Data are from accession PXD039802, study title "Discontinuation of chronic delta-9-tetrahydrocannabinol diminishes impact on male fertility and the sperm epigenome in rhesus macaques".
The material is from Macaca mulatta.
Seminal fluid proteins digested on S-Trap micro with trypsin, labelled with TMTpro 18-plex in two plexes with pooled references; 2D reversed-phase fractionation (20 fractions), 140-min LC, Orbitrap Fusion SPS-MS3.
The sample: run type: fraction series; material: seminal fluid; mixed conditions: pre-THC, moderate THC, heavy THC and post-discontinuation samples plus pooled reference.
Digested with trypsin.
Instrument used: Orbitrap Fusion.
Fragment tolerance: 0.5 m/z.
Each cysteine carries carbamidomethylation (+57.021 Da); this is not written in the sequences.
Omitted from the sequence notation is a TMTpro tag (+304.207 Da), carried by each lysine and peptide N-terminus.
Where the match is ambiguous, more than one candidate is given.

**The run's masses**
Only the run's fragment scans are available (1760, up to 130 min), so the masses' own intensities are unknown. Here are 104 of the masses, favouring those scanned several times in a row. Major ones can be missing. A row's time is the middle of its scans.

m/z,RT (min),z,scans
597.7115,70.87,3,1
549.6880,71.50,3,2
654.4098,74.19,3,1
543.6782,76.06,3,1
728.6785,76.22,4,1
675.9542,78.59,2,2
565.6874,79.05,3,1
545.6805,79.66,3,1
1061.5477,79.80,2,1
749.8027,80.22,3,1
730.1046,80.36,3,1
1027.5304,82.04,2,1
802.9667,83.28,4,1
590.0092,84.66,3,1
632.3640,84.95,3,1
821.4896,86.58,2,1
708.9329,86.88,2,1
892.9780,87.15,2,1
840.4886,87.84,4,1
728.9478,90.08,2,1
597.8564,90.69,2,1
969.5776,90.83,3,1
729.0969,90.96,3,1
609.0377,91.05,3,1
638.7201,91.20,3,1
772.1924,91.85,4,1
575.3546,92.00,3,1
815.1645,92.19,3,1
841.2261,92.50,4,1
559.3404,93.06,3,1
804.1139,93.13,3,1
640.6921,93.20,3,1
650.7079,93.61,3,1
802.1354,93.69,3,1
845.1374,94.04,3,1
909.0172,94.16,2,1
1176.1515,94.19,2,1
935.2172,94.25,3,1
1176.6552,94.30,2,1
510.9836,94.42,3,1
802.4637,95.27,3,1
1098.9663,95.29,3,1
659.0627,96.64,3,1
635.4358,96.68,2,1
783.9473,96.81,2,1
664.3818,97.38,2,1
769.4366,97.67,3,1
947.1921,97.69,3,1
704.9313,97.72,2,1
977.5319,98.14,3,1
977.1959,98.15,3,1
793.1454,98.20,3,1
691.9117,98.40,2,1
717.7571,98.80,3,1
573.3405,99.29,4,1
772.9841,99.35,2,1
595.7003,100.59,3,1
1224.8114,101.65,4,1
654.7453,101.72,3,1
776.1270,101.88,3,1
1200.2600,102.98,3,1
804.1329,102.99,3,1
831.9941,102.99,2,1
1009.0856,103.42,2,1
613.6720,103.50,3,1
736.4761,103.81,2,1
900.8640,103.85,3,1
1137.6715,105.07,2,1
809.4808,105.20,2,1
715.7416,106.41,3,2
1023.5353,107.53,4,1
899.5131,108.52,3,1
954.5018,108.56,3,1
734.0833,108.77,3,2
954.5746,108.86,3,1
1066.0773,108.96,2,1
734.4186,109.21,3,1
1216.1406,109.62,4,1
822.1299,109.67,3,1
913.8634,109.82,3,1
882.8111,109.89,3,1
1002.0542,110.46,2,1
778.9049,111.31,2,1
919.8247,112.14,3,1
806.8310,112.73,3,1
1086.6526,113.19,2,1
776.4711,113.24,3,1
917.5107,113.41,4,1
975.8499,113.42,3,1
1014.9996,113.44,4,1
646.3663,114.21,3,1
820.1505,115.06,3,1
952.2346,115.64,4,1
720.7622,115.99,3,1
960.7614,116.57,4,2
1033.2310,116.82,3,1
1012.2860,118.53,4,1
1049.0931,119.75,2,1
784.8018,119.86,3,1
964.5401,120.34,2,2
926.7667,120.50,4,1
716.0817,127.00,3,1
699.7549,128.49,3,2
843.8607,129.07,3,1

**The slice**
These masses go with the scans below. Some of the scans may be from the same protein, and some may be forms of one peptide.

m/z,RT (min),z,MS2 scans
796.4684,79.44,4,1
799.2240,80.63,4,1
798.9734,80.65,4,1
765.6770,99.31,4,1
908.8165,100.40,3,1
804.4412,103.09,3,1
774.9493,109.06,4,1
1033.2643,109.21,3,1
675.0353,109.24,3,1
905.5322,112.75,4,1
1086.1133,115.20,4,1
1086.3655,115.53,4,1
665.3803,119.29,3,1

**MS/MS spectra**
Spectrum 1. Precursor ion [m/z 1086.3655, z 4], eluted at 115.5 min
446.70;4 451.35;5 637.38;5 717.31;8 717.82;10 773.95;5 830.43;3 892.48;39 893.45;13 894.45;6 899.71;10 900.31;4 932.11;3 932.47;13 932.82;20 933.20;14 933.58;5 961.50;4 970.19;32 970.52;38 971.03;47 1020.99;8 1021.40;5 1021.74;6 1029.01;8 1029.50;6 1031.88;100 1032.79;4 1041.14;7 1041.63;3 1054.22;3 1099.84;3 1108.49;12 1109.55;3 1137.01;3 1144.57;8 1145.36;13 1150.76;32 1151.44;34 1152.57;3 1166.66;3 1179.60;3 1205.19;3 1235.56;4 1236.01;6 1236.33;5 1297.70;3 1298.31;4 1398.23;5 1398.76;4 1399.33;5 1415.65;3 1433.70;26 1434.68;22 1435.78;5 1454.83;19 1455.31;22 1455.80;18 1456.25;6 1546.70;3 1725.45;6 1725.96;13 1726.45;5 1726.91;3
Assignment: KKDVYLPSSIFQDDFVIPDISEPGTWK at M+1
How sure: 85%
From: Complement C4-B preproprotein (C4B, H9YW54)
Interpreted peaks: [(892.48, "y5"), (970.52, "b17^3"), (1150.76, "b22^3"), (1433.70, "y10"), (1455.31, "b17^2"), (1434.68, "y10 M+1"), (932.82, "b16^3"), (893.45, "y5 M+1"), (1108.49, "y7"), (717.82, "y10^2"), (899.71, "b15^3"), (1725.45, "b22^2"), (637.38, "y2"), (451.35, "y1"), (1021.40, "y6"), (446.70, "y5^2"), (1109.55, "y7 M+1"), (1546.70, "y11"), (1415.65, "y10-H2O")]

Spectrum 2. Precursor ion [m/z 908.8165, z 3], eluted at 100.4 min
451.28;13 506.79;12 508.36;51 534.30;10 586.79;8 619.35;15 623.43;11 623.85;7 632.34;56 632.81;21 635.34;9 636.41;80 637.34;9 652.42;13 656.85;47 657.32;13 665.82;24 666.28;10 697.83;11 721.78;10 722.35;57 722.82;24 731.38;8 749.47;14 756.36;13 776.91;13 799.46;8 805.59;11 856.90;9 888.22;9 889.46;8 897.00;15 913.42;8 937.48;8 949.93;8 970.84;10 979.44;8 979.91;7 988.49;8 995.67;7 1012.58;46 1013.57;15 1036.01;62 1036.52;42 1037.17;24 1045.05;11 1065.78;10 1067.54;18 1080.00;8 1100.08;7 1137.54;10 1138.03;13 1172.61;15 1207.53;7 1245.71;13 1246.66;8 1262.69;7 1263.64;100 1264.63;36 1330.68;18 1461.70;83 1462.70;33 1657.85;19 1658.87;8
Assignment: TFVFNVCGTMPVCGTIQGK
How sure: 99%
From: Cation-independent mannose-6-phosphate receptor (IGF2R, F6RDI1)
Interpreted peaks: [(1263.64, "y9"), (1461.70, "b10"), (636.41, "y3"), (1036.01, "b16-H2O^2"), (722.35, "b10-H2O^2"), (632.34, "y9^2"), (508.36, "y2"), (656.85, "b9-H2O^2"), (1012.58, "b6"), (1264.63, "y9 M+1"), (1462.70, "b10 M+1"), (665.82, "b9^2"), (1657.85, "b12"), (1330.68, "b9"), (1067.54, "y7"), (1172.61, "b7"), (1013.57, "b6 M+1"), (619.35, "y3-NH3"), (749.47, "y4"), (1138.03, "b18^2"), (451.28, "y1"), (1245.71, "y9-H2O"), (652.42, "b3"), (776.91, "y12^2"), (506.79, "b6^2"), (697.83, "y10^2"), (623.43, "y9-H2O^2"), (1045.05, "b16^2"), (534.30, "y7^2"), (856.90, "y13^2"), (637.34, "y3 M+1"), (979.44, "b15-H2O^2"), (1658.87, "b12 M+1"), (988.49, "b15^2"), (799.46, "b4"), (586.79, "b7^2"), (913.42, "b5"), (995.67, "b6-NH3"), (1100.08, "b17-H2O^2")]

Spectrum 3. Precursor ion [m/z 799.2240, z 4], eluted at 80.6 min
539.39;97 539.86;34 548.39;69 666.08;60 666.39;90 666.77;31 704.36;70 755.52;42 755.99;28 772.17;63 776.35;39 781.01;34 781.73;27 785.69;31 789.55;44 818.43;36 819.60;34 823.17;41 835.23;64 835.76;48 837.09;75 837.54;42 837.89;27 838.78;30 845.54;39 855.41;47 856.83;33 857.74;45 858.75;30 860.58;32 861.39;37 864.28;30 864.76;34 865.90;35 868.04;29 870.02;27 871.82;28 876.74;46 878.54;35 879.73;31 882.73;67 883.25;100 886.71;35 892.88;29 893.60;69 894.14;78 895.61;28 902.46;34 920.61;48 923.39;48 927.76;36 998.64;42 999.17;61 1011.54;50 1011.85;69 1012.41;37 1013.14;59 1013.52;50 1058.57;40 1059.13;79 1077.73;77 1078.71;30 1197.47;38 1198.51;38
Assignment: ELDNFCNPIIYKPKPK at M+1
How sure: 95%
From: Heat shock 70 kDa protein 4L (HSPA4L, A0A1D5R641)
Interpreted peaks: [(1077.73, "y4"), (704.36, "b9^2 or y10^3"), (548.39, "y2"), (923.39, "b5"), (998.64, "y9^2"), (1058.57, "b12^2"), (776.35, "b4"), (1197.47, "b7"), (1078.71, "y4 M+1"), (895.61, "a5"), (755.99, "y5^2")]

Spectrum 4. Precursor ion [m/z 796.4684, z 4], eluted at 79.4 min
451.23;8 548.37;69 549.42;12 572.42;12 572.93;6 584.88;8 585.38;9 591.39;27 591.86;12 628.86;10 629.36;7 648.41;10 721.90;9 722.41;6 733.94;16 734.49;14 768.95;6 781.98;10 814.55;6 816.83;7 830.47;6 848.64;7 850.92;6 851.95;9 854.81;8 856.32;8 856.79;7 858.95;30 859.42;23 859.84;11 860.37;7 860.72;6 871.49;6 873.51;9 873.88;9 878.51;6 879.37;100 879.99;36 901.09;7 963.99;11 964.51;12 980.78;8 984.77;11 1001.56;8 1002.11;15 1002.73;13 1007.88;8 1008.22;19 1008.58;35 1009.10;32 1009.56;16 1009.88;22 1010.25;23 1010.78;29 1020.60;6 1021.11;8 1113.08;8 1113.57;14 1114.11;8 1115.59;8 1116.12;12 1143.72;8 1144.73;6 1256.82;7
Assignment: SKELDNFCNPIIYKPK
How sure: 99%
From: Heat shock 70 kDa protein 4L (HSPA4L, A0A1D5R641)
Interpreted peaks: [(879.37, "b14^3"), (548.37, "y2"), (858.95, "b9^2"), (591.39, "b5^2"), (733.94, "y7^2"), (1116.12, "y13^2"), (964.51, "b11^2"), (549.42, "y2 M+1"), (572.42, "y4^2"), (648.41, "b6^2"), (721.90, "b7^2"), (451.23, "y1"), (1143.72, "y4"), (980.78, "y3"), (1001.56, "y11^2"), (1256.82, "y5"), (1144.73, "y4 M+1"), (1020.60, "b12^2")]

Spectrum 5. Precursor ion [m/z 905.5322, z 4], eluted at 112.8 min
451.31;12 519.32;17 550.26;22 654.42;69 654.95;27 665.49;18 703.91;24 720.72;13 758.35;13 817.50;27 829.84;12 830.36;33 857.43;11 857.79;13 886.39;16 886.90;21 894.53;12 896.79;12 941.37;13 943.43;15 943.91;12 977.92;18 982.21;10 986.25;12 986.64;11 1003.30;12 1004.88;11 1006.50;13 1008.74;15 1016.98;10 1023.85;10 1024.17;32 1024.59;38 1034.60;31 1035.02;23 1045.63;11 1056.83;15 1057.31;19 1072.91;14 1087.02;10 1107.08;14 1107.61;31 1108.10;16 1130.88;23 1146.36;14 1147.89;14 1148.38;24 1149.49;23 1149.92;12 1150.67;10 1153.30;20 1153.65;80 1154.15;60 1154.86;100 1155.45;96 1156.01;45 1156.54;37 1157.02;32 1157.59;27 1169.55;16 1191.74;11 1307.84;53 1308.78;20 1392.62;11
Assignment: VDFTLSSDRDFALLSLQVPLKDVK
How sure: 99%
From: Complement C4-B preproprotein (C4B, H9YW54)
Interpreted peaks: [(654.42, "y6^2 or y12^3"), (1307.84, "y6"), (830.36, "b12^2"), (1024.17, "b22^3"), (550.26, "y2"), (886.90, "b13^2"), (1308.78, "y6 M+1"), (665.49, "y3"), (519.32, "b2"), (1169.55, "b8"), (943.43, "b14^2"), (1072.91, "y23^3"), (1107.08, "b17^2"), (1147.89, "y15^2 or b18-H2O^2"), (451.31, "y1"), (986.64, "b15^2"), (1016.98, "y13^2")]

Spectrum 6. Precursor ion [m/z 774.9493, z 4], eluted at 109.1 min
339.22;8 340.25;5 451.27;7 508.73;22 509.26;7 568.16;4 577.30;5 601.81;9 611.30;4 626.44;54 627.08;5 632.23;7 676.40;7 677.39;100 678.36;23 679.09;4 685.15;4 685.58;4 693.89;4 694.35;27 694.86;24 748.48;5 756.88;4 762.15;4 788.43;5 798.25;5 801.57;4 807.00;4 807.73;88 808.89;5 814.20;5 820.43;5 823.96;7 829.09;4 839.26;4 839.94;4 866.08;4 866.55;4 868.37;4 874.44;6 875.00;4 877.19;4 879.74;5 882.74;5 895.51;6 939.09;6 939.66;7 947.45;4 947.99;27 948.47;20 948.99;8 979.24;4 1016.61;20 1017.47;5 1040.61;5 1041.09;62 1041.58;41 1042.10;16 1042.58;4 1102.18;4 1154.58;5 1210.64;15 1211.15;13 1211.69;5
Assignment: DKPM[Oxidation]GPLLVATFWPELPEK
How sure: 99%
From: 72 kDa type IV collagenase (MMP2, H9Z1R6)
Interpreted peaks: [(677.39, "y3"), (1041.09, "b13^2"), (947.99, "b12^2"), (678.36, "y3 M+1"), (508.73, "y6^2"), (1016.61, "y6"), (1210.64, "b16^2"), (601.81, "y7^2"), (339.22, "y3^2"), (451.27, "y1"), (823.96, "b10^2"), (788.43, "b9^2"), (1017.47, "y6 M+1")]

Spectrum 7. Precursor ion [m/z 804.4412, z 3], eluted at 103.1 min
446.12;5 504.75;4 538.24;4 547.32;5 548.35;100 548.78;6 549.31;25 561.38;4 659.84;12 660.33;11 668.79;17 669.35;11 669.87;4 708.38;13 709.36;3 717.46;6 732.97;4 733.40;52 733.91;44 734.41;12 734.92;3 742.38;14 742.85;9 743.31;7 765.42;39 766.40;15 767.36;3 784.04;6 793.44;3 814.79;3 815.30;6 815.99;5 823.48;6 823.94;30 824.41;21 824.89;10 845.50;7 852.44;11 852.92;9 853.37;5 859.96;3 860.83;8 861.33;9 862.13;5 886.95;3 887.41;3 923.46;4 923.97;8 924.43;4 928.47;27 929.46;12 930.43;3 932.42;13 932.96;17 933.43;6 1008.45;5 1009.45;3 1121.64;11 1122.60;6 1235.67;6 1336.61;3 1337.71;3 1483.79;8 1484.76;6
Assignment: ELAVQYLNTFYGCPK
How sure: 99%
From: 72 kDa type IV collagenase (MMP2, H9Z1R6)
Interpreted peaks: [(548.35, "y2"), (733.40, "b10-H2O^2"), (765.42, "y4"), (823.94, "b11^2"), (928.47, "y5"), (668.79, "b9^2"), (766.40, "y4 M+1"), (742.38, "b10^2"), (708.38, "y3"), (932.42, "b13^2"), (659.84, "b9-H2O^2"), (929.46, "y5 M+1"), (1121.64, "b7"), (852.44, "b12^2"), (1483.79, "b10"), (845.50, "b5"), (717.46, "b4"), (784.04, "y10^2"), (1235.67, "b8"), (1122.60, "b7 M+1"), (1484.76, "b10 M+1"), (547.32, "b2"), (1008.45, "b6"), (561.38, "b7^2"), (923.46, "b13-H2O^2"), (538.24, "y6^2"), (709.36, "y3 M+1"), (1336.61, "b9"), (1009.45, "b6 M+1")]

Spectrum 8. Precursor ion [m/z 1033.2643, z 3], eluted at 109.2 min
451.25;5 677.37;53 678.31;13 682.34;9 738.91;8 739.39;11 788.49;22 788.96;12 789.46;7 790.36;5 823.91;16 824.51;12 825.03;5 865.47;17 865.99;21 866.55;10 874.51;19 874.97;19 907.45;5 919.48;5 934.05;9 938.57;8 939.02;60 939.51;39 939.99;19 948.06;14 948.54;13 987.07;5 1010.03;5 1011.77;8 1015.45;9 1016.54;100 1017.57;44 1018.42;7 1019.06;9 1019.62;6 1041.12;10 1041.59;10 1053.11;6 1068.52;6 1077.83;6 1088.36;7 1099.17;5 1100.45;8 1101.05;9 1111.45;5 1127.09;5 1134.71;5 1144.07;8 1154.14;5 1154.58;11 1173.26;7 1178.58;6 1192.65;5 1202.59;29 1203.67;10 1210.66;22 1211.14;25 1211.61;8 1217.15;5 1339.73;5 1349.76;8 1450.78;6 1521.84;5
Assignment: DKPM[Oxidation]GPLLVATFWPELPEK at M+1
How sure: 98%
From: 72 kDa type IV collagenase (MMP2, H9Z1R6)
Interpreted peaks: [(1016.54, "y6"), (939.02, "b12-H2O^2"), (677.37, "y3"), (1017.57, "y6 M+1"), (1202.59, "y7"), (1211.14, "b16^2"), (788.49, "b9^2"), (874.97, "b11^2"), (865.47, "b11-H2O^2"), (823.91, "b10^2"), (948.06, "b12^2"), (678.31, "y3 M+1"), (1154.58, "b15^2"), (739.39, "b8^2"), (1041.12, "b13^2"), (1203.67, "y7 M+1"), (682.34, "b7^2"), (1349.76, "y8"), (1450.78, "y9"), (451.25, "y1"), (1521.84, "y10"), (919.48, "y5")]

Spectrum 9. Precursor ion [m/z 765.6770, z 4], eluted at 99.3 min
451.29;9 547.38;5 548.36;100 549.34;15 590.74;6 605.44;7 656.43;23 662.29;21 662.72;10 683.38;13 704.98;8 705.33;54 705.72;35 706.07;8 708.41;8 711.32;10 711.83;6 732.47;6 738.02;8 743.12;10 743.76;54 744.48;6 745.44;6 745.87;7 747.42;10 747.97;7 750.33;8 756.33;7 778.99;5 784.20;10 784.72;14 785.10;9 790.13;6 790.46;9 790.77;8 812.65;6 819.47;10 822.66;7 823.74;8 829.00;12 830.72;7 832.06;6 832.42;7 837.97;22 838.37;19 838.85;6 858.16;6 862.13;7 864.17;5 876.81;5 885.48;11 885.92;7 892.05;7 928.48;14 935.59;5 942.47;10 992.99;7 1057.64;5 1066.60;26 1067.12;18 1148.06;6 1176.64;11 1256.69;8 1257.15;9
Relative to scan 7, this peptide measures about 648.38 Da heavier. The peaks in common include scan 7's y2, y3, y5 and y10^2. Shifted by that mass, divided by the ion's charge: scan 7's b9^2 to 992.99 (b12^2 here), b10^2 to 1066.60 (b13^2 here), b11^2 to 1148.06 (b14^2 here).
Assignment: TDKELAVQYLNTFYGCPK
How sure: 99%
From: 72 kDa type IV collagenase (MMP2, H9Z1R6)
Interpreted peaks: [(548.36, "y2"), (1066.60, "b13^2"), (549.34, "y2 M+1"), (928.48, "y5"), (683.38, "b7^2"), (829.00, "b9^2"), (1176.64, "y7"), (885.48, "b10^2 or y17^3"), (747.42, "y4-H2O or b8^2"), (784.20, "y10^2"), (942.47, "b11^2"), (1257.15, "b16^2"), (451.29, "y1"), (708.41, "y3"), (992.99, "b12^2"), (1148.06, "b14^2"), (935.59, "b3-H2O")]

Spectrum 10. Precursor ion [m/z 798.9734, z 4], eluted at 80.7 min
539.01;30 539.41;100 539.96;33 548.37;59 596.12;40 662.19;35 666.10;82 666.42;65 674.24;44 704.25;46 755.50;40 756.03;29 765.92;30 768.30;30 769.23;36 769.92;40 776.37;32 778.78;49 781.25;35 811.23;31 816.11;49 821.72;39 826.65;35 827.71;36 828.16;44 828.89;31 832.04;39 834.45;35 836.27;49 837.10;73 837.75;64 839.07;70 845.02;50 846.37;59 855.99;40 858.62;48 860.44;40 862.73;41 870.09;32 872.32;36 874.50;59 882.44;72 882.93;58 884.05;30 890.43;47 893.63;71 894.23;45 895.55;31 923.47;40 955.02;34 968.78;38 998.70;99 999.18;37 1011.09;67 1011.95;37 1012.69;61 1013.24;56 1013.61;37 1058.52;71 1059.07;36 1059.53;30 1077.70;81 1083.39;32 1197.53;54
Assignment: ELDNFCNPIIYKPKPK
How sure: 99%
From: Heat shock 70 kDa protein 4L (HSPA4L, A0A1D5R641)
Interpreted peaks: [(998.70, "y9^2"), (1077.70, "y4"), (1058.52, "b12^2"), (548.37, "y2"), (1197.53, "b7"), (704.25, "b9^2 or y10^3"), (923.47, "b5"), (1083.39, "b6"), (776.37, "b4")]

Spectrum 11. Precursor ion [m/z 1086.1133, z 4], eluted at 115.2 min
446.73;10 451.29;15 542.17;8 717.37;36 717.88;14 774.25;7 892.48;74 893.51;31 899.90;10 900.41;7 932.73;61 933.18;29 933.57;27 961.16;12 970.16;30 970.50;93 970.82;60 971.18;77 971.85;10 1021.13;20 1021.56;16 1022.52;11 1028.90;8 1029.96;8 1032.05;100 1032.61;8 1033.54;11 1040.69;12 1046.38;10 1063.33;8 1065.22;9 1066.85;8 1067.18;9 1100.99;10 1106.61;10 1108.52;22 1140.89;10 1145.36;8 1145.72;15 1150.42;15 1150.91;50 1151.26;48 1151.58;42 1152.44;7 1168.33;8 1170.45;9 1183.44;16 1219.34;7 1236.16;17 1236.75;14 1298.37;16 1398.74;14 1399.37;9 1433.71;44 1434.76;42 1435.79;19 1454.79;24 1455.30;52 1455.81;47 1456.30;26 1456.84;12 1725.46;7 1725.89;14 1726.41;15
Assignment: KKDVYLPSSIFQDDFVIPDISEPGTWK
How sure: 90%
From: Complement C4-B preproprotein (C4B, H9YW54)
Interpreted peaks: [(970.50, "b17^3"), (892.48, "y5"), (932.73, "b16^3"), (1455.30, "b17^2"), (1150.91, "b22^3"), (1433.71, "y10"), (1434.76, "y10 M+1"), (717.37, "y10^2"), (893.51, "y5 M+1"), (1108.52, "y7"), (1021.56, "y6"), (451.29, "y1"), (1725.89, "b22^2"), (1022.52, "y6 M+1"), (446.73, "y5^2"), (1067.18, "y16-H2O^2")]

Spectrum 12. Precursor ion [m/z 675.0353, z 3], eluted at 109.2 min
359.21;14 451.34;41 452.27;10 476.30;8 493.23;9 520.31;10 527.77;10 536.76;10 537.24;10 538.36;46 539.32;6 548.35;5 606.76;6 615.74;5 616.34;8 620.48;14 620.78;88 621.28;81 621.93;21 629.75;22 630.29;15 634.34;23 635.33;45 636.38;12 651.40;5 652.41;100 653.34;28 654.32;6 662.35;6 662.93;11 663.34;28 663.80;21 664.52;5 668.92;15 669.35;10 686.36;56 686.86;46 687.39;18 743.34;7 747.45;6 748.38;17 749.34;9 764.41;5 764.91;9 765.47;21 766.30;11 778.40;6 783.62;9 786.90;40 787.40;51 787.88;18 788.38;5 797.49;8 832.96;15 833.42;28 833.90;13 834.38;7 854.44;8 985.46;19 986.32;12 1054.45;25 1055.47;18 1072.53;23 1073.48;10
Assignment: YISDAMSWLNSK
How sure: 99%
From: Heat shock 70 kDa protein 4L (HSPA4L, A0A1D5R641)
Interpreted peaks: [(652.41, "y3"), (620.78, "y8^2 or b8-H2O^2"), (686.36, "b9^2"), (538.36, "y2"), (635.33, "y3-NH3"), (451.34, "y1"), (786.90, "b11^2"), (653.34, "y3 M+1"), (634.34, "y3-H2O"), (1072.53, "b7"), (629.75, "b8^2"), (765.47, "y4"), (985.46, "b6"), (636.38, "y3-NH3 M+1"), (986.32, "b6 M+1"), (766.30, "y4 M+1"), (527.77, "b7-H2O^2"), (1073.48, "b7 M+1"), (452.27, "y1 M+1"), (536.76, "b7^2"), (493.23, "b6^2"), (476.30, "y5^2"), (854.44, "b5"), (743.34, "b10^2"), (747.45, "y4-H2O"), (539.32, "y2 M+1")]

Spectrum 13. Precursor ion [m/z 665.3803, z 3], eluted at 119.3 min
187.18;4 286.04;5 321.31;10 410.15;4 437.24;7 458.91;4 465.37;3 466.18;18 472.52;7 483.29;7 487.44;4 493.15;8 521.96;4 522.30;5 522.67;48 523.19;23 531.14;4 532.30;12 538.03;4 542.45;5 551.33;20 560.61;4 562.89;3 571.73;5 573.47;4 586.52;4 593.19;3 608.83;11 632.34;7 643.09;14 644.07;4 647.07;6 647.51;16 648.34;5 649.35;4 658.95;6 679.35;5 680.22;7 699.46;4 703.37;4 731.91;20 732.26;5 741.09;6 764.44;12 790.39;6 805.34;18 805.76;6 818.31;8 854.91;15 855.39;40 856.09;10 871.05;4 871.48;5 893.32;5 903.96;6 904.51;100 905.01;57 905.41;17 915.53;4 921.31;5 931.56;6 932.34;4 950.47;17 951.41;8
Assignment: no peptide assigned

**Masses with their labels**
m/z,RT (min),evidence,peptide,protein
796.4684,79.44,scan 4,SKELDNFCNPIIYKPK,HSPA4L
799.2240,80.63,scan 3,ELDNFCNPIIYKPKPK at M+1,HSPA4L
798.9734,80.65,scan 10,ELDNFCNPIIYKPKPK,HSPA4L
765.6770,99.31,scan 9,TDKELAVQYLNTFYGCPK,MMP2
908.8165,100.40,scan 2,TFVFNVCGTMPVCGTIQGK,IGF2R
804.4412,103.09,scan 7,ELAVQYLNTFYGCPK,MMP2
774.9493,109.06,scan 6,DKPM[Oxidation]GPLLVATFWPELPEK,MMP2
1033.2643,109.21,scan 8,DKPM[Oxidation]GPLLVATFWPELPEK at M+1,MMP2
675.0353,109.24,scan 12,YISDAMSWLNSK,HSPA4L
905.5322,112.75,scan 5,VDFTLSSDRDFALLSLQVPLKDVK,C4B
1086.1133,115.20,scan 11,KKDVYLPSSIFQDDFVIPDISEPGTWK,C4B
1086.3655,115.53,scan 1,KKDVYLPSSIFQDDFVIPDISEPGTWK at M+1,C4B
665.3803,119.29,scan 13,not assigned,-

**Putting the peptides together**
- Scans 1, 5 and 11: 2 peptides of Complement C4-B preproprotein (C4B, H9YW54). These scans cover residues 72-95 and 188-214 of its 1744 residues.
- Scans 3, 4, 10 and 12: 3 peptides of Heat shock 70 kDa protein 4L (HSPA4L, A0A1D5R641). These scans cover residues 741-752 and 776-793 of its 840 residues.
- Scans 6, 7, 8 and 9: 3 peptides of 72 kDa type IV collagenase (MMP2, H9Z1R6). These scans cover residues 45-62 and 501-519 of its 660 residues.